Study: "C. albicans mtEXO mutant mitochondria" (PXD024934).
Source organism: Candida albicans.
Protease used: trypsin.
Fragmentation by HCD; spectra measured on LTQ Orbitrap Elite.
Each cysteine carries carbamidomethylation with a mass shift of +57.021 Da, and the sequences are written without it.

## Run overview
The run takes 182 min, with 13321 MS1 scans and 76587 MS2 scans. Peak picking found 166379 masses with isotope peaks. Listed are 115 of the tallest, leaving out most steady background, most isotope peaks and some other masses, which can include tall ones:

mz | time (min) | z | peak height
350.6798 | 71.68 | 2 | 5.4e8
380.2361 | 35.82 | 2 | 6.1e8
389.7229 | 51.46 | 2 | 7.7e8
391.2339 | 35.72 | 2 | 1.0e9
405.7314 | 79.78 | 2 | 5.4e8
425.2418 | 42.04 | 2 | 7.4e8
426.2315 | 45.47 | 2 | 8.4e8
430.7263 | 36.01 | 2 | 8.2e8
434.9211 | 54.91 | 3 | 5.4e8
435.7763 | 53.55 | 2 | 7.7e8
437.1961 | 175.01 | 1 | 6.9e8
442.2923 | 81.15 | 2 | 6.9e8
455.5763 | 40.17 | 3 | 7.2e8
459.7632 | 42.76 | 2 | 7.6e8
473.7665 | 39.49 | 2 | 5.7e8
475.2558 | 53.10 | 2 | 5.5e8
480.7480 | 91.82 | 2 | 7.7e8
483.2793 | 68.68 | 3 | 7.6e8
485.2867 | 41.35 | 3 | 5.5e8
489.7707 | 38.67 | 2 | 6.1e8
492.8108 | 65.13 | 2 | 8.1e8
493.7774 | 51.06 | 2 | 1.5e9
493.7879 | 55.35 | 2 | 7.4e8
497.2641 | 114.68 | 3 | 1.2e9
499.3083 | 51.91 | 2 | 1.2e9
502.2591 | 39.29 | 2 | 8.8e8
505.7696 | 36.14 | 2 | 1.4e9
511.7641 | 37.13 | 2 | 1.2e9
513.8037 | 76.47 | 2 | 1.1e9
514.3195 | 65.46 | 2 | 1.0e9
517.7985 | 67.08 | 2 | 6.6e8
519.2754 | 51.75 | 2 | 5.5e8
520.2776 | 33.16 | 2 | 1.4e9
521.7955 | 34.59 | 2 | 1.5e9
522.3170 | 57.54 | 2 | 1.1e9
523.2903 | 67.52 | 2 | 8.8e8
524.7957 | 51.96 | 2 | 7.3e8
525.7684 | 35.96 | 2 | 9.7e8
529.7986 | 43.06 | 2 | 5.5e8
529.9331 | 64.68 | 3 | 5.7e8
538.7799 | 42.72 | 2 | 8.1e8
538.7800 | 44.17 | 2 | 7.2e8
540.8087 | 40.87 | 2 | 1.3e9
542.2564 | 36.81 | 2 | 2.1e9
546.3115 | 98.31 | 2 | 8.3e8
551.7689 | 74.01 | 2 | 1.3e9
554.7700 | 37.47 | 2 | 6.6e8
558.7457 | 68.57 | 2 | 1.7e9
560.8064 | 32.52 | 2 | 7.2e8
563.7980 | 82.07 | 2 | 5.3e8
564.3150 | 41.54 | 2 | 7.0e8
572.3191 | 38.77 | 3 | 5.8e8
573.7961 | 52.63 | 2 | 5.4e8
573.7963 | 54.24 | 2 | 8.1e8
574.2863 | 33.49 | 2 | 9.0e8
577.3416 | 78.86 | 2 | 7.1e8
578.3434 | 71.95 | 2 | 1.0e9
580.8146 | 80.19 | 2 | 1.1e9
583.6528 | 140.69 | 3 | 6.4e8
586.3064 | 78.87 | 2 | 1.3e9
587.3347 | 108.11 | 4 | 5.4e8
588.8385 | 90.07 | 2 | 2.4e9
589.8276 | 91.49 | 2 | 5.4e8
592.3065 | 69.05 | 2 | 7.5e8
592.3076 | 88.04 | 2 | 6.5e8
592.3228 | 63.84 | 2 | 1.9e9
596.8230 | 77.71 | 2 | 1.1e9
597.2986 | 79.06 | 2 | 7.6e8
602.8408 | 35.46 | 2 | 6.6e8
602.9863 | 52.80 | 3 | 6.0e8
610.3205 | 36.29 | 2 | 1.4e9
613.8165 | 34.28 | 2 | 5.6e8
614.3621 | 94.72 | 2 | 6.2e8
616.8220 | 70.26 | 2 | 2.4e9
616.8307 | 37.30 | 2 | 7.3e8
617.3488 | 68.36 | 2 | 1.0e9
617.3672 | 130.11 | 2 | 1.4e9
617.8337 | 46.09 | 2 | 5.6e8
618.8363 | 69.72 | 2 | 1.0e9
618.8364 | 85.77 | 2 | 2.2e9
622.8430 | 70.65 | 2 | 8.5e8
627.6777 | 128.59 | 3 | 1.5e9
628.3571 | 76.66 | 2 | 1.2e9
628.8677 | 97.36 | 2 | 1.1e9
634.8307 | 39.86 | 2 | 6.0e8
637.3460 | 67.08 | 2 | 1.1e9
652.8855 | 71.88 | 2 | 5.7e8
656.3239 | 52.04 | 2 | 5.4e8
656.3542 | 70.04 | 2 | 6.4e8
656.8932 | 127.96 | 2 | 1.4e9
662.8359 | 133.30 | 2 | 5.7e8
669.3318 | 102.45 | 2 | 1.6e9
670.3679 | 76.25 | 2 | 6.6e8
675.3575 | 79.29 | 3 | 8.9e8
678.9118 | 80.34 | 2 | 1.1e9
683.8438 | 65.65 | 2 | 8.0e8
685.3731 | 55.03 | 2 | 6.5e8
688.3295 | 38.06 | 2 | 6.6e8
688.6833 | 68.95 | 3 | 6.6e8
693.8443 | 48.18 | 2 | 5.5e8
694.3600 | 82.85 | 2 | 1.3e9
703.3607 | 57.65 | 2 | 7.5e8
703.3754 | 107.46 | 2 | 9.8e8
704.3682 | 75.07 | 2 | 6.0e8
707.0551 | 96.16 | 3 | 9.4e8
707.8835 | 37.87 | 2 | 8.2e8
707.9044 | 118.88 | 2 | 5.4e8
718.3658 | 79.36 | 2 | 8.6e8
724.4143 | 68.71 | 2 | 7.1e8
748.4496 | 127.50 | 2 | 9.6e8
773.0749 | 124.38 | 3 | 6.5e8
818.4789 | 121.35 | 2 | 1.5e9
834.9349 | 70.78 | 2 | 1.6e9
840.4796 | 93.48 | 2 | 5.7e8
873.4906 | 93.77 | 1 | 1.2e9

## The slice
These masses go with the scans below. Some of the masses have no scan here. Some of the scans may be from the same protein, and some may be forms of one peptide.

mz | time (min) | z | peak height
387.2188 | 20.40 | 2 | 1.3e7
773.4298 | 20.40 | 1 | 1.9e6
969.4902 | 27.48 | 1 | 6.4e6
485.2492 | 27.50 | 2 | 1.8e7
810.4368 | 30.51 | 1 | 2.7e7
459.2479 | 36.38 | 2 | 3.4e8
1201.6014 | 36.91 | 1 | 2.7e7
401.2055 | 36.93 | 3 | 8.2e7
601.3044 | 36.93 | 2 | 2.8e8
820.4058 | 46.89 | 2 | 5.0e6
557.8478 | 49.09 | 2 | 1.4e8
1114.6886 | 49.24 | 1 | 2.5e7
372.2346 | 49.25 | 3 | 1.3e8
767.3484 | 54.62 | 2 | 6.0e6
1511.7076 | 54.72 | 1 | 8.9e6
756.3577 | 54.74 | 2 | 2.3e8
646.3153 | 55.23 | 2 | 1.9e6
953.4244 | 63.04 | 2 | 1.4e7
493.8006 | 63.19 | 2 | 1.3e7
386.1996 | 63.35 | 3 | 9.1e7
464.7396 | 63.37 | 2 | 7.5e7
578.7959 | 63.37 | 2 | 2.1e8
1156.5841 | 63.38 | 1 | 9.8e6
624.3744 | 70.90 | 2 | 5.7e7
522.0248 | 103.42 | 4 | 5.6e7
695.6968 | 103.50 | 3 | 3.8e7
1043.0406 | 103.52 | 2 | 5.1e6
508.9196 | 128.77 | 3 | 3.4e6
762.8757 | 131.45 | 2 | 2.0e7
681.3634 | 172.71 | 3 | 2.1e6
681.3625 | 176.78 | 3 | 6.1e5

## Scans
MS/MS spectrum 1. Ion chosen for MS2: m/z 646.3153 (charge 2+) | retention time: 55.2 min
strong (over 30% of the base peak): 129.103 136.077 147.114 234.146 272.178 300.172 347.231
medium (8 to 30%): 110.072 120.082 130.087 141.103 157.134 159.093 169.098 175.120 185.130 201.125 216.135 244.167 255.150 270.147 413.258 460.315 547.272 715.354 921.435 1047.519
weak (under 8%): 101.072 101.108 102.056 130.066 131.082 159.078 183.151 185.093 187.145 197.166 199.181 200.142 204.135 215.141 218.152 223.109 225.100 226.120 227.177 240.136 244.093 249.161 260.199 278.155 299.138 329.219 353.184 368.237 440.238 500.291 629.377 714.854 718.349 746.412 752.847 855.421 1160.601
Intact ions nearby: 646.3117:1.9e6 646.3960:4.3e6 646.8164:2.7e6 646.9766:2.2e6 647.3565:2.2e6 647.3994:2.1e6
Annotated peaks: [(147.114, "y1 +K"), (218.152, "y2 +A"), (921.435, "y9"), (169.098, "b2 +PA"), (270.147, "b3 +T"), (129.103, "y1-H2O"), (130.087, "y1-NH3"), (200.142, "y2-H2O"), (201.125, "y2-NH3"), (353.184, "b4-H2O"), (141.103, "a2"), (101.108, "imm. K"), (102.056, "imm. E"), (136.077, "imm. Y")]
Putative peptide: PATTPEGAYDAAK
Posterior probability: 75%
Protein: Succinate--CoA ligase [ADP-forming] subunit beta, mitochondrial (LSC2, A0A1D8PTB5), if the peptide is right

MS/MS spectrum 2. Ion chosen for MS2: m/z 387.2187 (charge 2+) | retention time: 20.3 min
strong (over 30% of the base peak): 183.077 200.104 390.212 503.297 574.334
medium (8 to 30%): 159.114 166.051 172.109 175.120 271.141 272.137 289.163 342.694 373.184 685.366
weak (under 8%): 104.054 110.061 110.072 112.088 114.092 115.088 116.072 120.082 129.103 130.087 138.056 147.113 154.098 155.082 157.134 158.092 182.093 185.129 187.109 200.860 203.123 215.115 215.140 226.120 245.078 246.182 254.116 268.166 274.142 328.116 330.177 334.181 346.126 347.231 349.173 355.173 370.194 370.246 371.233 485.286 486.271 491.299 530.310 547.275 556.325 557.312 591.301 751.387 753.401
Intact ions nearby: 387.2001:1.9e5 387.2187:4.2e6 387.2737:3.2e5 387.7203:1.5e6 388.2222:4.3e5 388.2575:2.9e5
Annotated peaks: [(175.120, "y1 +R"), (289.163, "y3 +GG"), (390.212, "y4 +T"), (503.297, "y5 +L"), (574.334, "y6 +A"), (200.104, "b2 +AQ"), (271.141, "b3 +A"), (158.092, "y1-NH3"), (215.115, "y2-NH3"), (272.137, "y3-NH3"), (373.184, "y4-NH3"), (485.286, "y5-H2O"), (486.271, "y5-NH3"), (556.325, "y6-H2O"), (557.312, "y6-NH3"), (685.366, "y7-NH3"), (342.694, "y7-H2O^2"), (182.093, "b2-H2O"), (183.077, "b2-NH3"), (254.116, "b3-NH3"), (172.109, "a2"), (157.134, "int AL-CO"), (185.129, "int AL"), (215.140, "int LT"), (112.088, "imm. R-NH3")]
Putative peptide: AQALTGGR
Posterior probability: 99%
Protein: Succinate--CoA ligase [ADP-forming] subunit beta, mitochondrial (LSC2, A0A1D8PTB5)

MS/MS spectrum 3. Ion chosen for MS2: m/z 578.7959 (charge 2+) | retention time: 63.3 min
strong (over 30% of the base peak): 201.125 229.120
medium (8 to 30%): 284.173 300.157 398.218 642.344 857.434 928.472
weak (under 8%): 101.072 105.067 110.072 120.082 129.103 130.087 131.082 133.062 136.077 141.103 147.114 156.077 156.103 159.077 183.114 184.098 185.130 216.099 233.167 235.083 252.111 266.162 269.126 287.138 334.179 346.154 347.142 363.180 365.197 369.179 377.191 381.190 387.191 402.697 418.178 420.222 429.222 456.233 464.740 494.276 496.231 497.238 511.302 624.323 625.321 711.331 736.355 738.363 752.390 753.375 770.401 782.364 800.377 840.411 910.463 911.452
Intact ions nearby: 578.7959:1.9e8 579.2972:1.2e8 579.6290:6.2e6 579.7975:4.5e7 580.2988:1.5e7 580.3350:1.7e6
Annotated peaks: [(147.114, "y1 +K"), (284.173, "y2 +H"), (398.218, "y3 +N"), (511.302, "y4 +L"), (642.344, "y5 +M"), (770.401, "y6 +Q"), (857.434, "y7 +S"), (429.222, "y7^2"), (928.472, "y8 +A"), (464.740, "y8^2"), (229.120, "b2 +DL"), (300.157, "b3 +A"), (387.191, "b4 +S"), (129.103, "y1-H2O"), (130.087, "y1-NH3"), (266.162, "y2-H2O"), (381.190, "y3-NH3"), (494.276, "y4-NH3"), (625.321, "y5-NH3"), (753.375, "y6-NH3"), (377.191, "y6-NH3^2"), (840.411, "y7-NH3"), (910.463, "y8-H2O"), (911.452, "y8-NH3"), (369.179, "b4-H2O"), (497.238, "b5-H2O"), (201.125, "a2"), (131.082, "int AS-CO"), (159.077, "int AS"), (185.130, "int LA"), (216.099, "int SQ"), (252.111, "int NH"), (269.126, "int ASQ-H2O"), (287.138, "int ASQ"), (347.142, "int SQM"), (365.197, "int LNH"), (418.178, "int ASQM"), (101.072, "imm. Q"), (110.072, "imm. H")]
Putative peptide: DLASQMLNHK
Posterior probability: 99%
Protein: Succinate--CoA ligase [ADP-forming] subunit beta, mitochondrial (LSC2, A0A1D8PTB5)

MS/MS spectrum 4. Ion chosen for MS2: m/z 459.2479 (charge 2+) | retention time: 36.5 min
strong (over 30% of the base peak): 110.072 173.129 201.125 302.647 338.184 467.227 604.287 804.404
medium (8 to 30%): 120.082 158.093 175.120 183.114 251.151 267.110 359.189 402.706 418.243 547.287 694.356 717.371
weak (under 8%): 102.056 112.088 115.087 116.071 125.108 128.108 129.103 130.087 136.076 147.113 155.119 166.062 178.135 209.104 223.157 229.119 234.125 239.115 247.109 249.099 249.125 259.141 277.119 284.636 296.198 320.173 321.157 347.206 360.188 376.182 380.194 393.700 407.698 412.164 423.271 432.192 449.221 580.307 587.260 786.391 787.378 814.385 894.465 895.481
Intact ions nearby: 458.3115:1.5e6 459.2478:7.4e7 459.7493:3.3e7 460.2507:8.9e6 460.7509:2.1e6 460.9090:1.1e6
Annotated peaks: [(175.120, "y1 +R"), (338.184, "y2 +Y"), (467.227, "y3 +E"), (604.287, "y4 +H"), (302.647, "y4^2"), (717.371, "y5 +L"), (359.189, "y5^2"), (804.404, "y6 +S"), (402.706, "y6^2"), (201.125, "b2 +LS"), (580.307, "b5 +LHE"), (158.093, "y1-NH3"), (320.173, "y2-H2O"), (321.157, "y2-NH3"), (449.221, "y3-H2O"), (587.260, "y4-NH3"), (786.391, "y6-H2O"), (787.378, "y6-NH3"), (393.700, "y6-H2O^2"), (183.114, "b2-H2O"), (296.198, "b3-H2O"), (173.129, "a2"), (223.157, "int LH-CO"), (239.115, "int HE-CO"), (249.099, "int HE-H2O"), (251.151, "int LH"), (267.110, "int HE"), (380.194, "int LHE"), (102.056, "imm. E"), (110.072, "imm. H"), (112.088, "imm. R-NH3"), (136.076, "imm. Y")]
Putative peptide: LSLHEYR
Posterior probability: 99%
Protein: Succinate--CoA ligase [ADP-forming] subunit beta, mitochondrial (LSC2, A0A1D8PTB5)

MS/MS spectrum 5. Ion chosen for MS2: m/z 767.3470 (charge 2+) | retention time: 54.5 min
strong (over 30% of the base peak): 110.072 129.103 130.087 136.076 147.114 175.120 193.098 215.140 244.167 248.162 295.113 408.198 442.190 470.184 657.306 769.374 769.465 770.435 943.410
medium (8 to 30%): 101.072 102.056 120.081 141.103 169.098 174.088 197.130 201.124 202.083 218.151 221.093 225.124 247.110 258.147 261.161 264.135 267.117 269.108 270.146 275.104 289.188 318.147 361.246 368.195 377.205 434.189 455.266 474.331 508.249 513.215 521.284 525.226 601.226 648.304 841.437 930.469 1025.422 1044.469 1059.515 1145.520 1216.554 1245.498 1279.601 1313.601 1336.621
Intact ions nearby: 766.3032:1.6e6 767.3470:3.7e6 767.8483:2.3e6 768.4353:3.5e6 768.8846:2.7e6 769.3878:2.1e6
Annotated peaks: [(147.114, "y1 +K"), (218.151, "y2 +A"), (289.188, "y3 +A"), (943.410, "y9"), (1044.469, "y10 +T"), (1145.520, "y11 +T"), (1216.554, "y12 +A"), (1313.601, "y13 +P"), (657.306, "y13^2"), (221.093, "b2 +GY"), (318.147, "b3 +P"), (1245.498, "b12"), (129.103, "y1-H2O"), (130.087, "y1-NH3"), (201.124, "y2-NH3"), (648.304, "y13-H2O^2"), (193.098, "a2"), (270.146, "int PAT"), (102.056, "imm. E"), (136.076, "imm. Y")]
Putative peptide: GYPATTPEGAYDAAK, carrying a sodium ion in place of a proton (+21.982 Da) at an undetermined site
Posterior probability: 90%
Protein: Succinate--CoA ligase [ADP-forming] subunit beta, mitochondrial (LSC2, A0A1D8PTB5)

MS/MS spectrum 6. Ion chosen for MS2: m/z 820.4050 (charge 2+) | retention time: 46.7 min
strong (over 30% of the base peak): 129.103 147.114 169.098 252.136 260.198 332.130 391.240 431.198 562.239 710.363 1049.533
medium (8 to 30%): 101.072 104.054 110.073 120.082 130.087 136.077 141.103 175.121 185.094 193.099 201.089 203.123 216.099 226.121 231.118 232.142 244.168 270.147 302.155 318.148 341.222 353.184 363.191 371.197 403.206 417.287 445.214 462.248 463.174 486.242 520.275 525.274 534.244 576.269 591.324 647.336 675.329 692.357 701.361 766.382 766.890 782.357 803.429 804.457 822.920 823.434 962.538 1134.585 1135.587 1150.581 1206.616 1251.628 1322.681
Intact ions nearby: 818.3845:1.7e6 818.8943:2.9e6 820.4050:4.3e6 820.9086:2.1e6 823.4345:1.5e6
Compared with scan 5, this peptide measures about 106.12 Da heavier. Recurring here: scan 5's b3 and y1. Shifted by that mass, divided by the ion's charge: that scan's y9 to 1049.533 (y10 here), y10 to 1150.581 (y11 here), y11 to 1251.628 (y12 here), y12 to 1322.681 (y13 here), y13^2 to 710.363 (y14^2 here).
Annotated peaks: [(147.114, "y1 +K"), (417.287, "y4 +AAK"), (823.434, "y8"), (1049.533, "y10 +PE"), (525.274, "y10^2"), (1150.581, "y11 +T"), (1251.628, "y12 +T"), (1322.681, "y13 +A"), (710.363, "y14^2 +P"), (318.148, "b3 +GYP"), (129.103, "y1-H2O"), (130.087, "y1-NH3"), (701.361, "y14-H2O^2"), (193.099, "a2"), (252.136, "int PAT-H2O"), (270.147, "int PAT"), (371.197, "int PATT"), (136.077, "imm. Y")]
Putative peptide: GYPATTPEGAYDAAKK
Posterior probability: 99%
Protein: Succinate--CoA ligase [ADP-forming] subunit beta, mitochondrial (LSC2, A0A1D8PTB5)

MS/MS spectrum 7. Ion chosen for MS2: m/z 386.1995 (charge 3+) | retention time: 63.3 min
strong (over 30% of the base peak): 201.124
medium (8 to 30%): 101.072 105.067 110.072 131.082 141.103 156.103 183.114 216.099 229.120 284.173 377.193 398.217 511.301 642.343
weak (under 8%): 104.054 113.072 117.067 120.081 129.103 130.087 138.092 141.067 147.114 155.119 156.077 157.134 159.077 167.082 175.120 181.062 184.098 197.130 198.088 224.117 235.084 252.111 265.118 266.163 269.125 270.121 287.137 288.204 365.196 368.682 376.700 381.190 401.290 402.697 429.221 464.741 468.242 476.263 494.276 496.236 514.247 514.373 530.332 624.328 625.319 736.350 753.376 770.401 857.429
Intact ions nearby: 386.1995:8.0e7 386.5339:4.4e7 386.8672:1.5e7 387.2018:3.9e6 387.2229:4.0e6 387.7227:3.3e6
The same neutral mass as scan 3, at another charge and at about the same time. Recurring here: scan 3's y2, y3, y4, y5, y6, y7, y7^2 and y8^2.
Annotated peaks: [(147.114, "y1 +K"), (284.173, "y2 +H"), (398.217, "y3 +N"), (511.301, "y4 +L"), (642.343, "y5 +M"), (770.401, "y6 +Q"), (857.429, "y7 +S"), (429.221, "y7^2"), (464.741, "y8^2 +A"), (229.120, "b2 +DL"), (129.103, "y1-H2O"), (130.087, "y1-NH3"), (266.163, "y2-H2O"), (381.190, "y3-NH3"), (494.276, "y4-NH3"), (625.319, "y5-NH3"), (753.376, "y6-NH3"), (377.193, "y6-NH3^2"), (201.124, "a2"), (131.082, "int AS-CO"), (141.067, "int AS-H2O"), (159.077, "int AS"), (198.088, "int SQ-H2O"), (216.099, "int SQ"), (224.117, "int NH-CO"), (252.111, "int NH"), (269.125, "int ASQ-H2O"), (287.137, "int ASQ"), (365.196, "int LNH"), (496.236, "int MLNH"), (101.072, "imm. Q"), (104.054, "imm. M"), (110.072, "imm. H")]
Putative peptide: DLASQMLNHK
Posterior probability: 99%
Protein: Succinate--CoA ligase [ADP-forming] subunit beta, mitochondrial (LSC2, A0A1D8PTB5)

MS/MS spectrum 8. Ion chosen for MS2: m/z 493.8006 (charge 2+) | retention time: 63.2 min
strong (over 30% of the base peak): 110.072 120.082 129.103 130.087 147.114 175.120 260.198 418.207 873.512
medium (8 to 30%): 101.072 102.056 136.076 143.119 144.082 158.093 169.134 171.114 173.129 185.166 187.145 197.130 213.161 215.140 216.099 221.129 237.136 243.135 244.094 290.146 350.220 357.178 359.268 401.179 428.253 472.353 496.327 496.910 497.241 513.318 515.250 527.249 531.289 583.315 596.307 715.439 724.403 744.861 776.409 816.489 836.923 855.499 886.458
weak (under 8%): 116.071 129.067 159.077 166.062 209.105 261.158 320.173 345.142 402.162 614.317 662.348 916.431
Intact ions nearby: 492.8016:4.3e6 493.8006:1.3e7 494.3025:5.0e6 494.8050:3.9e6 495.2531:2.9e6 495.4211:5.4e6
Annotated peaks: [(147.114, "y1 +K"), (260.198, "y2 +I"), (359.268, "y3 +V"), (472.353, "y4 +L"), (715.439, "y6 +NE"), (816.489, "y7 +T"), (873.512, "y8 +G"), (171.114, "b2 +LG"), (515.250, "b5 +TNE"), (129.103, "y1-H2O"), (130.087, "y1-NH3"), (855.499, "y8-H2O"), (428.253, "y8-H2O^2"), (497.241, "b5-H2O"), (143.119, "a2"), (345.142, "int TNE"), (357.178, "int NEL"), (402.162, "int GTNE"), (102.056, "imm. E")]
Putative peptide: LGTNELVIK
Posterior probability: 99%
Protein: Succinate--CoA ligase [ADP-forming] subunit beta, mitochondrial (LSC2, A0A1D8PTB5)

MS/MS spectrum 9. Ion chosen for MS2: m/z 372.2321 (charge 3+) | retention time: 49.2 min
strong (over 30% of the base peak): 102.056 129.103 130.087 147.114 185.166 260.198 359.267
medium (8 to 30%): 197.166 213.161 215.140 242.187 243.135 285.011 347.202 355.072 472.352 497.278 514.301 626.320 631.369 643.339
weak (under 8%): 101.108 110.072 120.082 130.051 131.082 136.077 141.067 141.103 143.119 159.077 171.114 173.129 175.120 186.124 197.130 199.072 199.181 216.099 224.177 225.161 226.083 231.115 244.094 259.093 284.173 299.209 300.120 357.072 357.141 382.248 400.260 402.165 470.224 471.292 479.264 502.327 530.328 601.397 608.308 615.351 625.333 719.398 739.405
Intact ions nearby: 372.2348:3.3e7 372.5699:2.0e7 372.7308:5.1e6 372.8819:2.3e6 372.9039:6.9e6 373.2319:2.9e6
Against scan 8, the neutral mass is about 128.09 Da heavier. The peaks in common include that scan's y1, y2, y3 and y4. Shifted by that mass: that scan's b2 to 299.209 (b3 here), b5 to 643.339 (b6 here).
Annotated peaks: [(147.114, "y1 +K"), (260.198, "y2 +I"), (359.267, "y3 +V"), (472.352, "y4 +L"), (601.397, "y5 +E"), (242.187, "b2 +KL"), (299.209, "b3 +G"), (400.260, "b4 +T"), (514.301, "b5 +N"), (643.339, "b6 +E"), (129.103, "y1-H2O"), (130.087, "y1-NH3"), (224.177, "b2-H2O"), (225.161, "b2-NH3"), (141.103, "b3-H2O^2"), (382.248, "b4-H2O"), (497.278, "b5-NH3"), (625.333, "b6-H2O"), (626.320, "b6-NH3"), (739.405, "b7-NH3"), (101.108, "a1"), (615.351, "a6"), (131.082, "int GT-CO"), (141.067, "int GT-H2O"), (143.119, "int LG-CO"), (159.077, "int GT"), (171.114, "int LG"), (185.166, "int LV-CO"), (213.161, "int LV"), (215.140, "int EL-CO"), (216.099, "int TN"), (226.083, "int NE-H2O"), (243.135, "int EL"), (244.094, "int NE"), (402.165, "int GTNE"), (102.056, "imm. E")]
Putative peptide: KLGTNELVIK
Posterior probability: 90%
Protein: Succinate--CoA ligase [ADP-forming] subunit beta, mitochondrial (LSC2, A0A1D8PTB5)

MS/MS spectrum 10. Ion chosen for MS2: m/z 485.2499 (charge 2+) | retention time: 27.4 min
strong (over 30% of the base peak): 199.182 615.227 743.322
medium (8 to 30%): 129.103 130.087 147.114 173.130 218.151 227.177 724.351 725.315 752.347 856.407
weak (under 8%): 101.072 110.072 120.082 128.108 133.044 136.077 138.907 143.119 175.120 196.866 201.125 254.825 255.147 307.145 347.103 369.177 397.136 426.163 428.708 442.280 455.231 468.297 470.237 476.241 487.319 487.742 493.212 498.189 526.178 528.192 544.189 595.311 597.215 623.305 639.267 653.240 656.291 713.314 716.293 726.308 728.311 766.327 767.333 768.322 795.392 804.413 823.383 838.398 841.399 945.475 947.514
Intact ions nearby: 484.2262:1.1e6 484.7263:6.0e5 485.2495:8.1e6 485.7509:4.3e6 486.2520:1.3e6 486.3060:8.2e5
Annotated peaks: [(147.114, "y1 +K"), (218.151, "y2 +A"), (369.177, "y3 +E(na)"), (656.291, "y6 +SAE"), (743.322, "y7 +S"), (856.407, "y8 +I"), (428.708, "y8^2"), (227.177, "b2 +LI"), (752.347, "b7"), (823.383, "b8 +A"), (129.103, "y1-H2O"), (130.087, "y1-NH3"), (201.125, "y2-NH3"), (639.267, "y6-NH3"), (725.315, "y7-H2O"), (838.398, "y8-H2O"), (199.182, "a2"), (724.351, "a7"), (795.392, "a8"), (476.241, "parent-H2O^2")]
Putative peptide: LISSAEEAK plus a sodium ion in place of a proton (+21.982 Da), site not determined
Posterior probability: 90%
Protein: Succinate--CoA ligase [ADP-forming] subunit beta, mitochondrial (LSC2, A0A1D8PTB5)

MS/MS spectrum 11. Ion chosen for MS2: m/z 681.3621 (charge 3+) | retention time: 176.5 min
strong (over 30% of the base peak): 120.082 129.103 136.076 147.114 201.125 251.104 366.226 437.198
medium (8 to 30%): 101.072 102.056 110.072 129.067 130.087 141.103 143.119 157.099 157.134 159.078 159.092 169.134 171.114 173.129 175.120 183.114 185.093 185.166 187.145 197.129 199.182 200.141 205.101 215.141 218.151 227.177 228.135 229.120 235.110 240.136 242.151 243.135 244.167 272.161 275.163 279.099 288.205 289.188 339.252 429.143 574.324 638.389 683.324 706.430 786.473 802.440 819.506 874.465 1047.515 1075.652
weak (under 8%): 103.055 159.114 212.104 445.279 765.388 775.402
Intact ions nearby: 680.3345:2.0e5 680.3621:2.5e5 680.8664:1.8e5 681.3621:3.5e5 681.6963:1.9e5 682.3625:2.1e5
Annotated peaks: [(147.114, "y1 +K"), (218.151, "y2 +A"), (289.188, "y3 +A"), (445.279, "y5 +GV"), (574.324, "y6 +E"), (802.440, "y8 +DI"), (1047.515, "y11 +GGM"), (638.389, "b6"), (129.103, "y1-H2O"), (130.087, "y1-NH3"), (200.141, "y2-H2O"), (201.125, "y2-NH3"), (272.161, "y3-NH3"), (212.104, "b2-H2O"), (101.072, "a1"), (102.056, "imm. E")]
Putative peptide: QTPVIVASAQGGMDIEGVAAK
Posterior probability: 90%
Protein: Succinate--CoA ligase [ADP-forming] subunit beta, mitochondrial (LSC2, A0A1D8PTB5)

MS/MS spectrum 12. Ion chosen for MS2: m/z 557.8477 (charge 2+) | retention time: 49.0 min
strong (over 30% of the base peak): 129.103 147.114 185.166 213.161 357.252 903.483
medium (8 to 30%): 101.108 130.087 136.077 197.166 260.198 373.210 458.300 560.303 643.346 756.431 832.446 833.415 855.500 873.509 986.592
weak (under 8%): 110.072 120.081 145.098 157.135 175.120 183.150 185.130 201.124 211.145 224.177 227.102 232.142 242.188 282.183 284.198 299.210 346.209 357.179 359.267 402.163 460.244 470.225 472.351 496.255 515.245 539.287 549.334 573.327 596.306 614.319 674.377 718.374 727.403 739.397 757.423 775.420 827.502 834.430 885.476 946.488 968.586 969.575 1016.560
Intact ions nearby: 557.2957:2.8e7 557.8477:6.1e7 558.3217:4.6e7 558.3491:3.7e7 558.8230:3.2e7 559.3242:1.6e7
Same neutral mass as scan 9, at another charge and at about the same time. Shared peaks include that scan's b2, b3, b6, y1, y2, y3 and y4.
Annotated peaks: [(147.114, "y1 +K"), (260.198, "y2 +I"), (359.267, "y3 +V"), (472.351, "y4 +L"), (873.509, "y8"), (986.592, "y9 +L"), (242.188, "b2 +KL"), (299.210, "b3 +G"), (643.346, "b6 +TNE"), (756.431, "b7 +L"), (855.500, "b8 +V"), (968.586, "b9 +I"), (129.103, "y1-H2O"), (130.087, "y1-NH3"), (969.575, "y9-NH3"), (224.177, "b2-H2O"), (282.183, "b3-NH3"), (739.397, "b7-NH3"), (101.108, "a1"), (827.502, "a8"), (549.334, "parent-NH3^2"), (357.179, "int NEL"), (402.163, "int GTNE")]
Putative peptide: KLGTNELVIK
Posterior probability: 99%
Protein: Succinate--CoA ligase [ADP-forming] subunit beta, mitochondrial (LSC2, A0A1D8PTB5)
Looks chimeric with: VLAGTTDTPLK/2 at m/z 558.32, with b2 213.161, b3 284.198, y3 357.252, y4 458.300, y5 573.327, y6 674.377, y7 775.420, y8 832.446, y9 903.483

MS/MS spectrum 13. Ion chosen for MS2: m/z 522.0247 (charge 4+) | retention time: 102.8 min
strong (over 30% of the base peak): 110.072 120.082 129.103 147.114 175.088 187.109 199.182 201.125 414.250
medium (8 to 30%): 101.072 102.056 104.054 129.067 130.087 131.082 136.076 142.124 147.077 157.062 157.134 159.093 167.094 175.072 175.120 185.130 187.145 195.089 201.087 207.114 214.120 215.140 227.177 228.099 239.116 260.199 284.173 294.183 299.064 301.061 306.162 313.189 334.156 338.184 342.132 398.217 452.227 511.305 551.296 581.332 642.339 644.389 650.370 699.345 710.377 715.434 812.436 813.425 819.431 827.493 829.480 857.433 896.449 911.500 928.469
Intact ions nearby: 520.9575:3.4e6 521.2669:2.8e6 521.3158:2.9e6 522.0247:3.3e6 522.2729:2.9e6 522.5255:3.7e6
Relative to scan 3, this peptide measures about 928.49 Da heavier. The peaks in common include that scan's y1, y2, y3, y4, y5, y7 and y8.
Annotated peaks: [(147.114, "y1 +K"), (284.173, "y2 +H"), (398.217, "y3 +N"), (511.305, "y4 +L"), (642.339, "y5 +M"), (857.433, "y7 +SQ"), (928.469, "y8 +A"), (227.177, "b2 +LI"), (129.103, "y1-H2O"), (130.087, "y1-NH3"), (199.182, "a2"), (101.072, "imm. Q"), (102.056, "imm. E"), (104.054, "imm. M"), (110.072, "imm. H")]
Putative peptide: LISSAEEAKDLASQMLNHK
Posterior probability: 90%
Protein: Succinate--CoA ligase [ADP-forming] subunit beta, mitochondrial (LSC2, A0A1D8PTB5)

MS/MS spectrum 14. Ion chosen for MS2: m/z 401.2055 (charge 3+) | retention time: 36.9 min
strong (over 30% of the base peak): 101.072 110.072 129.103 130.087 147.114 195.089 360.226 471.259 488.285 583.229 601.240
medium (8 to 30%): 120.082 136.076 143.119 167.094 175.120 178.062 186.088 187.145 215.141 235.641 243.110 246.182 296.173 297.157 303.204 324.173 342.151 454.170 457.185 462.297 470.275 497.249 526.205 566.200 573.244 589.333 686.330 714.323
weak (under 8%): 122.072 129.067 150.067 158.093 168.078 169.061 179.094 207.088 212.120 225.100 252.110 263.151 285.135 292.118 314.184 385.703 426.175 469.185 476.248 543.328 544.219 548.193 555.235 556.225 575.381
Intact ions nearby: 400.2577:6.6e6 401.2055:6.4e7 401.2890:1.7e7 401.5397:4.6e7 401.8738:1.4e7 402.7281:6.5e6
Annotated peaks: [(147.114, "y1 +K"), (246.182, "y2 +V"), (303.204, "y3 +G"), (360.226, "y4 +G"), (488.285, "y5 +Q"), (195.089, "b2 +GH"), (457.185, "b4 +FD"), (544.219, "b5 +S"), (601.240, "b6 +G"), (714.323, "b7 +L"), (129.103, "y1-H2O"), (130.087, "y1-NH3"), (471.259, "y5-NH3"), (526.205, "b5-H2O"), (583.229, "b6-H2O"), (292.118, "b6-H2O^2"), (167.094, "a2"), (573.244, "a6"), (686.330, "a7"), (158.093, "int QG-CO"), (186.088, "int QG"), (243.110, "int QGG"), (285.135, "int HF"), (101.072, "imm. Q"), (110.072, "imm. H"), (120.082, "imm. F")]
Putative peptide: GHFDSGLQGGVK
Posterior probability: 99%
Protein: Succinate--CoA ligase [ADP-forming] subunit beta, mitochondrial (LSC2, A0A1D8PTB5)

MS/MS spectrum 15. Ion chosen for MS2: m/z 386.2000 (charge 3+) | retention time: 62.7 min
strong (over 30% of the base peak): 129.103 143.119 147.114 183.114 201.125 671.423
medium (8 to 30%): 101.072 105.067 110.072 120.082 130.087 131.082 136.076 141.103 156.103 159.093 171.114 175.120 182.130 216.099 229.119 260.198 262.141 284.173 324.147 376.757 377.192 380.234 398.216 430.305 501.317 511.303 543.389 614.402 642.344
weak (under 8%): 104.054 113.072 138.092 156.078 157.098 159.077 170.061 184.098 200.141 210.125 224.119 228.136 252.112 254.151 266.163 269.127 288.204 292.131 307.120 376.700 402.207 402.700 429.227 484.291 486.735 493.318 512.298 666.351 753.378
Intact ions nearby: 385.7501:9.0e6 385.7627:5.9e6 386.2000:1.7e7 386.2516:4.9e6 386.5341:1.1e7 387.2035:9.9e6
The same neutral mass as scan 3, in a different charge state. The peaks in common include scan 3's b2, y1, y2, y3, y4, y5 and y7^2.
Annotated peaks: [(147.114, "y1 +K"), (284.173, "y2 +H"), (398.216, "y3 +N"), (511.303, "y4 +L"), (642.344, "y5 +M"), (429.227, "y7^2 +SQ"), (229.119, "b2 +DL"), (129.103, "y1-H2O"), (130.087, "y1-NH3"), (266.163, "y2-H2O"), (753.378, "y6-NH3"), (377.192, "y6-NH3^2"), (201.125, "a2"), (101.072, "imm. Q"), (104.054, "imm. M"), (110.072, "imm. H")]
Putative peptide: DLASQMLNHK
Posterior probability: 99%
Protein: Succinate--CoA ligase [ADP-forming] subunit beta, mitochondrial (LSC2, A0A1D8PTB5)

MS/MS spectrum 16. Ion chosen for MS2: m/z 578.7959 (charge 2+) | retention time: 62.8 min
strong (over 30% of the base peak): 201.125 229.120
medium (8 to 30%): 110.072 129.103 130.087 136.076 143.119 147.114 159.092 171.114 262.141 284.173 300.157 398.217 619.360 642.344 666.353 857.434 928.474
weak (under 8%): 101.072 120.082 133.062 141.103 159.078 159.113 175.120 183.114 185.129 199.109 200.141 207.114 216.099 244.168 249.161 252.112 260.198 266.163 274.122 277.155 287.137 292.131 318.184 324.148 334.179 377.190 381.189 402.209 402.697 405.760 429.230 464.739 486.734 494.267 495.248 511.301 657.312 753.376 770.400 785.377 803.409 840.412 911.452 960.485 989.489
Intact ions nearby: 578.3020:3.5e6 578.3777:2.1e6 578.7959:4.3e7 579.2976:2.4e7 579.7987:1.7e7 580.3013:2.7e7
Same precursor as scan 3. Shared peaks include that scan's y2, y3, y4, y5, y6, y7, y8 and y8^2.
Annotated peaks: [(147.114, "y1 +K"), (284.173, "y2 +H"), (398.217, "y3 +N"), (511.301, "y4 +L"), (642.344, "y5 +M"), (770.400, "y6 +Q"), (857.434, "y7 +S"), (928.474, "y8 +A"), (464.739, "y8^2"), (229.120, "b2 +DL"), (300.157, "b3 +A"), (129.103, "y1-H2O"), (130.087, "y1-NH3"), (266.163, "y2-H2O"), (381.189, "y3-NH3"), (753.376, "y6-NH3"), (377.190, "y6-NH3^2"), (840.412, "y7-NH3"), (911.452, "y8-NH3"), (201.125, "a2"), (159.078, "int AS"), (185.129, "int LA"), (216.099, "int SQ"), (252.112, "int NH"), (287.137, "int ASQ"), (101.072, "imm. Q"), (110.072, "imm. H")]
Putative peptide: DLASQMLNHK
Posterior probability: 99%
Protein: Succinate--CoA ligase [ADP-forming] subunit beta, mitochondrial (LSC2, A0A1D8PTB5)

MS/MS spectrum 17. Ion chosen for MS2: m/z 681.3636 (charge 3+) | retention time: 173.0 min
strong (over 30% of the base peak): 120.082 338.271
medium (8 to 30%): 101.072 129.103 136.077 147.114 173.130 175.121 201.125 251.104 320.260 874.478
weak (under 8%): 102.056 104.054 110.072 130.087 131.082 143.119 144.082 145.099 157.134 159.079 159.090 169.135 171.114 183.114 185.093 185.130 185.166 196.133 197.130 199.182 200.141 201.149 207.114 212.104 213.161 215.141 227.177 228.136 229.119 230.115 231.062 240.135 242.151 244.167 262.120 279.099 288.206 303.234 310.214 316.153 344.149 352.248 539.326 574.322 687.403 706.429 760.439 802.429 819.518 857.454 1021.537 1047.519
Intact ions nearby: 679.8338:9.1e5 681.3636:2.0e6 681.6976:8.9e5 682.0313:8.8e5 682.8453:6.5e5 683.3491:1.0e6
The same precursor as scan 11, but 3 min earlier. Shared peaks include scan 11's y1, y6, y8 and y11.
Annotated peaks: [(147.114, "y1 +K"), (145.099, "y3^2 +AA"), (574.322, "y6 +EGV"), (687.403, "y7 +I"), (802.429, "y8 +D"), (1047.519, "y11 +GGM"), (230.115, "b2 +QT"), (539.326, "b5 +PVI"), (129.103, "y1-H2O"), (130.087, "y1-NH3"), (200.141, "y2-H2O"), (201.125, "y2-NH3"), (212.104, "b2-H2O"), (101.072, "a1"), (1021.537, "parent^2"), (102.056, "imm. E"), (104.054, "imm. M")]
Putative peptide: QTPVIVASAQGGMDIEGVAAK
Posterior probability: 90%
Protein: Succinate--CoA ligase [ADP-forming] subunit beta, mitochondrial (LSC2, A0A1D8PTB5)

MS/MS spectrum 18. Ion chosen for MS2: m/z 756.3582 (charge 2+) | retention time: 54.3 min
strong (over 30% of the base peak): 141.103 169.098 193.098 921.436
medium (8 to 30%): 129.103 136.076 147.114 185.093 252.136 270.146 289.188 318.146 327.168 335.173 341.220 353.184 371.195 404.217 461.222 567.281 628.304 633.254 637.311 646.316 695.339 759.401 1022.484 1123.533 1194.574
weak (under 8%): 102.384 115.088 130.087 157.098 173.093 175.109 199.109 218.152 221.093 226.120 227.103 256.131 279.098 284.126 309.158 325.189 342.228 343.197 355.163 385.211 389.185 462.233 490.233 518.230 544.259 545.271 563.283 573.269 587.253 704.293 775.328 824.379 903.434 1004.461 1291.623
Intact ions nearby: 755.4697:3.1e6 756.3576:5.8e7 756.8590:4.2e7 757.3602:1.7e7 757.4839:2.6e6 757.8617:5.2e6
Relative to scan 5, this peptide measures about 21.98 Da lighter. Recurring here: scan 5's b2, b3, y1, y2 and y3. Moved by the same mass: scan 5's y9 to 921.436, y10 to 1022.484, y11 to 1123.533, y12 to 1194.574, y13 to 1291.623.
Annotated peaks: [(147.114, "y1 +K"), (218.152, "y2 +A"), (289.188, "y3 +A"), (404.217, "y4 +D"), (567.281, "y5 +Y"), (695.339, "y7 +GA"), (824.379, "y8 +E"), (921.436, "y9 +P"), (461.222, "y9^2"), (1022.484, "y10 +T"), (1123.533, "y11 +T"), (1194.574, "y12 +A"), (1291.623, "y13 +P"), (646.316, "y13^2"), (221.093, "b2 +GY"), (318.146, "b3 +P"), (389.185, "b4 +A"), (490.233, "b5 +T"), (129.103, "y1-H2O"), (130.087, "y1-NH3"), (903.434, "y9-H2O"), (637.311, "y13-H2O^2"), (573.269, "b6-H2O"), (193.098, "a2"), (141.103, "int PA-CO"), (169.098, "int PA"), (173.093, "int AT"), (199.109, "int TP"), (227.103, "int PE"), (252.136, "int PAT-H2O"), (270.146, "int PAT"), (279.098, "int YD"), (284.126, "int PEG"), (355.163, "int PEGA"), (371.195, "int PATT"), (518.230, "int PEGAY"), (633.254, "int PEGAYD"), (136.076, "imm. Y")]
Putative peptide: GYPATTPEGAYDAAK
Posterior probability: 99%
Protein: Succinate--CoA ligase [ADP-forming] subunit beta, mitochondrial (LSC2, A0A1D8PTB5)

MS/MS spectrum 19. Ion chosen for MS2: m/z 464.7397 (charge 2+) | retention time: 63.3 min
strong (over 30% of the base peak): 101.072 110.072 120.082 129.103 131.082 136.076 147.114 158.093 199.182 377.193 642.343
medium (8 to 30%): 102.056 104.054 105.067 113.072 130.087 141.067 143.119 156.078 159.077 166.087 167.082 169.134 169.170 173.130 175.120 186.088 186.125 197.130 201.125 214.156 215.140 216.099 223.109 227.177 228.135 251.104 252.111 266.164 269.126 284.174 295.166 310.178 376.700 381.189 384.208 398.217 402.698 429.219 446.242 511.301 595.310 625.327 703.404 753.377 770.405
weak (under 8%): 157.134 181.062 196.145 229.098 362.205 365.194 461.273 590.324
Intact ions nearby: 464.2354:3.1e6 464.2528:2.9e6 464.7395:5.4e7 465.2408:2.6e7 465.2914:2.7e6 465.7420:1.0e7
Against scan 7, the neutral mass is about 228.11 Da lighter. The two peak together, so the shorter may have broken off the longer in the ion source. The peaks in common include scan 7's y1, y2, y3, y4, y5, y6 and y7^2.
Annotated peaks: [(147.114, "y1 +K"), (284.174, "y2 +H"), (398.217, "y3 +N"), (511.301, "y4 +L"), (642.343, "y5 +M"), (770.405, "y6 +Q"), (429.219, "y7^2 +S"), (159.077, "b2 +AS"), (129.103, "y1-H2O"), (130.087, "y1-NH3"), (266.164, "y2-H2O"), (381.189, "y3-NH3"), (753.377, "y6-NH3"), (377.193, "y6-NH3^2"), (141.067, "b2-H2O"), (269.126, "b3-H2O"), (131.082, "a2"), (365.194, "int LNH"), (101.072, "imm. Q"), (104.054, "imm. M"), (110.072, "imm. H")]
Putative peptide: ASQMLNHK
Posterior probability: 99%
Protein: Succinate--CoA ligase [ADP-forming] subunit beta, mitochondrial (LSC2, A0A1D8PTB5)

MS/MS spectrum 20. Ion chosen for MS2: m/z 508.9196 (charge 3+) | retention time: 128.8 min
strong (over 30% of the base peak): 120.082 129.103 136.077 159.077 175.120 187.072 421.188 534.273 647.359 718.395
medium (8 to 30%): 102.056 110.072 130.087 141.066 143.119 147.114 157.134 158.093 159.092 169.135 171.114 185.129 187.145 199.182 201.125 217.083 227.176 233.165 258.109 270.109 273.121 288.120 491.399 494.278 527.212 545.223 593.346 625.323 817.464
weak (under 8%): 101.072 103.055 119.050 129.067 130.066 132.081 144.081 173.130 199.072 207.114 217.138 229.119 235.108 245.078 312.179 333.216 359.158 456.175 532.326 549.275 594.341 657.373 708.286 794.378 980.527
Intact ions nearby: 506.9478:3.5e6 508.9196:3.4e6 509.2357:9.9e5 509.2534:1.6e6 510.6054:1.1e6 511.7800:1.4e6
Annotated peaks: [(175.120, "y1 +R"), (421.188, "y3 +MD"), (534.273, "y4 +L"), (647.359, "y5 +I"), (718.395, "y6 +A"), (817.464, "y7 +V"), (980.527, "y8 +Y"), (187.072, "b2 +DA"), (258.109, "b3 +A"), (545.223, "b6 +SEA"), (708.286, "b7 +Y"), (158.093, "y1-NH3"), (273.121, "y2-NH3"), (625.323, "y11-H2O^2"), (456.175, "b5-H2O"), (527.212, "b6-H2O"), (159.077, "a2"), (143.119, "int VA-CO"), (157.134, "int AI-CO"), (171.114, "int VA"), (185.129, "int AI"), (199.072, "int SE-H2O"), (199.182, "int IL-CO"), (207.114, "int AY-CO"), (217.083, "int SE"), (227.176, "int IL"), (235.108, "int AY"), (270.109, "int ASE-H2O"), (288.120, "int ASE"), (359.158, "int AASE"), (102.056, "imm. E"), (136.077, "imm. Y")]
Putative peptide: DAASEAYVAILMDR
Posterior probability: 99%
Protein: Succinate--CoA ligase [ADP-forming] subunit beta, mitochondrial (LSC2, A0A1D8PTB5)

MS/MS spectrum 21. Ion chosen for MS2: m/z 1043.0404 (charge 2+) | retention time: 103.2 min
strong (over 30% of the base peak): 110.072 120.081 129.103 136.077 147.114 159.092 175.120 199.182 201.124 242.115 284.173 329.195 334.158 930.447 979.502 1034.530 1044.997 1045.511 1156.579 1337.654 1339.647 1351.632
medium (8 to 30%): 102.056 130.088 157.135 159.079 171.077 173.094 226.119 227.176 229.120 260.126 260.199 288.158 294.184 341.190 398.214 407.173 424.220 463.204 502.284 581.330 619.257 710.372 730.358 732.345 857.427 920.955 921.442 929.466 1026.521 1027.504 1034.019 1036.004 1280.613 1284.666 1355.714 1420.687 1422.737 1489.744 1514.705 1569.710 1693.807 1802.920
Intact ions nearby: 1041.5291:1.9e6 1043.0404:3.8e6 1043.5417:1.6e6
The same neutral mass as scan 13, in a different charge state and at about the same time. The peaks in common include that scan's b2, y1, y2, y3 and y7.
Annotated peaks: [(147.114, "y1 +K"), (284.173, "y2 +H"), (398.214, "y3 +N"), (857.427, "y7"), (1156.579, "y10 +DLA"), (1284.666, "y11 +K"), (1355.714, "y12 +A"), (227.176, "b2 +LI"), (730.358, "b7"), (129.103, "y1-H2O"), (130.088, "y1-NH3"), (920.955, "y17-H2O^2"), (921.442, "y17-NH3^2"), (1026.521, "b10-H2O"), (1027.504, "b10-NH3"), (199.182, "a2"), (1034.019, "parent-H2O^2"), (1034.530, "parent-NH3^2"), (288.158, "int ISS"), (102.056, "imm. E"), (110.072, "imm. H")]
Putative peptide: LISSAEEAKDLASQMLNHK
Posterior probability: 90%
Protein: Succinate--CoA ligase [ADP-forming] subunit beta, mitochondrial (LSC2, A0A1D8PTB5)

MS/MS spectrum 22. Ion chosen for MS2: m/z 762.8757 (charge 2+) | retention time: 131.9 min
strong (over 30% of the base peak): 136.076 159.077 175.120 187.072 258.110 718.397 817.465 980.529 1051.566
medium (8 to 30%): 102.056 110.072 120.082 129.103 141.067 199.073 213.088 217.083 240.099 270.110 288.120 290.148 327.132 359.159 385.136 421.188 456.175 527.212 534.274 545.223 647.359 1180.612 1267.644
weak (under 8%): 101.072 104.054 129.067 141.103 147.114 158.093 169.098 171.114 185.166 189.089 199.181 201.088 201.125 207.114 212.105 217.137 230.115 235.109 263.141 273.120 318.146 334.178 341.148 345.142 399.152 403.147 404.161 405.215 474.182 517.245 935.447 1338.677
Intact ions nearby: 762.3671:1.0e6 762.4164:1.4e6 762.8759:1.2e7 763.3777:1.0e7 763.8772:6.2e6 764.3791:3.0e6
The same neutral mass as scan 20, in a different charge state, but 3 min later. The peaks in common include scan 20's b6, y1, y3, y4, y5, y6, y7 and y8.
Annotated peaks: [(175.120, "y1 +R"), (290.148, "y2 +D"), (421.188, "y3 +M"), (534.274, "y4 +L"), (647.359, "y5 +I"), (718.397, "y6 +A"), (817.465, "y7 +V"), (980.529, "y8 +Y"), (1051.566, "y9 +A"), (1180.612, "y10 +E"), (1267.644, "y11 +S"), (1338.677, "y12 +A"), (187.072, "b2 +DA"), (258.110, "b3 +A"), (345.142, "b4 +S"), (474.182, "b5 +E"), (545.223, "b6 +A"), (158.093, "y1-NH3"), (273.120, "y2-NH3"), (404.161, "y3-NH3"), (517.245, "y4-NH3"), (240.099, "b3-H2O"), (327.132, "b4-H2O"), (456.175, "b5-H2O"), (527.212, "b6-H2O"), (159.077, "a2"), (230.115, "a3"), (171.114, "int VA"), (189.089, "int SE-CO"), (199.073, "int SE-H2O"), (201.088, "int EA"), (207.114, "int AY-CO"), (217.083, "int SE"), (235.109, "int AY"), (263.141, "int YV"), (270.110, "int ASE-H2O"), (288.120, "int ASE"), (334.178, "int AYV"), (359.159, "int AASE"), (405.215, "int AYVA"), (102.056, "imm. E"), (104.054, "imm. M"), (136.076, "imm. Y")]
Putative peptide: DAASEAYVAILMDR
Posterior probability: 99%
Protein: Succinate--CoA ligase [ADP-forming] subunit beta, mitochondrial (LSC2, A0A1D8PTB5)

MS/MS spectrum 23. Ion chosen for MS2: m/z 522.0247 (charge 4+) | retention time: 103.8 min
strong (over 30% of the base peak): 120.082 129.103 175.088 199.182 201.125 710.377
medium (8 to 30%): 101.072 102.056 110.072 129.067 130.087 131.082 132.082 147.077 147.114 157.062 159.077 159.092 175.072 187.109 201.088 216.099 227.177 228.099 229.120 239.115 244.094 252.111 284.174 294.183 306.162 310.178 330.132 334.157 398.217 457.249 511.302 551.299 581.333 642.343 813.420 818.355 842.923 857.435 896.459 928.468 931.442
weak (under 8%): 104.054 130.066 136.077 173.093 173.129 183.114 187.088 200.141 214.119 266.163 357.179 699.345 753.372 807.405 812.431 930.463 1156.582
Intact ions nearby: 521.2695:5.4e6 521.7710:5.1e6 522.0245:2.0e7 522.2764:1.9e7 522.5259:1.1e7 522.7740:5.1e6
The same precursor as scan 13. Shared peaks include scan 13's b2, y1, y2, y3, y4, y5, y7 and y8.
Annotated peaks: [(147.114, "y1 +K"), (284.174, "y2 +H"), (398.217, "y3 +N"), (511.302, "y4 +L"), (642.343, "y5 +M"), (857.435, "y7 +SQ"), (928.468, "y8 +A"), (1156.582, "y10 +DL"), (807.405, "y14^2"), (842.923, "y15^2 +A"), (227.177, "b2 +LI"), (129.103, "y1-H2O"), (130.087, "y1-NH3"), (266.163, "y2-H2O"), (753.372, "y6-NH3"), (199.182, "a2"), (330.132, "int AEE"), (101.072, "imm. Q"), (102.056, "imm. E"), (104.054, "imm. M"), (110.072, "imm. H")]
Putative peptide: LISSAEEAKDLASQMLNHK
Posterior probability: 99%
Protein: Succinate--CoA ligase [ADP-forming] subunit beta, mitochondrial (LSC2, A0A1D8PTB5)

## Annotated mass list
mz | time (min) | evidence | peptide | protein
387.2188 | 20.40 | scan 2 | AQALTGGR | LSC2
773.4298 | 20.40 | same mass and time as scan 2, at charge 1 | AQALTGGR | LSC2
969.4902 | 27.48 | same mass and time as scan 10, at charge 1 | LISSAEEAK + a sodium ion in place of a proton (+21.982 Da) (site open) | LSC2
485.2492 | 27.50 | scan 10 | LISSAEEAK + a sodium ion in place of a proton (+21.982 Da) (site open) | LSC2
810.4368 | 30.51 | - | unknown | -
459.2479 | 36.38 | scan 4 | LSLHEYR | LSC2
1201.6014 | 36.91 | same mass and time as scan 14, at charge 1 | GHFDSGLQGGVK | LSC2
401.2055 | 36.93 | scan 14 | GHFDSGLQGGVK | LSC2
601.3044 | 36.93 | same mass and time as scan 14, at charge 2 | GHFDSGLQGGVK | LSC2
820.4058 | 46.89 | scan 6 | GYPATTPEGAYDAAKK | LSC2
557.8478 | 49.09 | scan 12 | KLGTNELVIK | LSC2
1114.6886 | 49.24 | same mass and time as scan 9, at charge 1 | KLGTNELVIK | LSC2
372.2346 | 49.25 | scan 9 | KLGTNELVIK | LSC2
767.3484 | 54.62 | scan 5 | GYPATTPEGAYDAAK and a sodium ion in place of a proton (+21.982 Da), position not fixed by the fragments | LSC2
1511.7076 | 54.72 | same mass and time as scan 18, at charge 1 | GYPATTPEGAYDAAK | LSC2
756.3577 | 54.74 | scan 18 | GYPATTPEGAYDAAK | LSC2
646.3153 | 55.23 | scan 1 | PATTPEGAYDAAK (uncertain) | LSC2, if the peptide is right
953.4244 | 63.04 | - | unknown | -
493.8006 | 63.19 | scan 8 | LGTNELVIK | LSC2
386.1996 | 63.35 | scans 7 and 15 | DLASQMLNHK | LSC2
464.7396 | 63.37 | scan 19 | ASQMLNHK | LSC2
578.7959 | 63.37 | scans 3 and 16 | DLASQMLNHK | LSC2
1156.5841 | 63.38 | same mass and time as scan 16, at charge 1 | DLASQMLNHK | LSC2
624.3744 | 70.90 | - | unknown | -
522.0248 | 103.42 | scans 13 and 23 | LISSAEEAKDLASQMLNHK | LSC2
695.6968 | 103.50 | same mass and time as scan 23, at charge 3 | LISSAEEAKDLASQMLNHK | LSC2
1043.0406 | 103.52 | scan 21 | LISSAEEAKDLASQMLNHK | LSC2
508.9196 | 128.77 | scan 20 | DAASEAYVAILMDR | LSC2
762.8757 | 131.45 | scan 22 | DAASEAYVAILMDR | LSC2
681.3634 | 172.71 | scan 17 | QTPVIVASAQGGMDIEGVAAK | LSC2
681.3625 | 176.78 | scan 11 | QTPVIVASAQGGMDIEGVAAK | LSC2

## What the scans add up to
- Scans 2, 3, 4, 5, 6, 7, 8, 9, 10, 11, 12, 13, 14, 15, 16, 17, 18, 19, 20, 21, 22 and 23: 13 peptides of Succinate--CoA ligase [ADP-forming] subunit beta, mitochondrial (LSC2, A0A1D8PTB5). These scans cover residues 20-26, 41-73, 76-106, 129-142 and 145-165 of its 415 residues. Scan 1 may belong here too.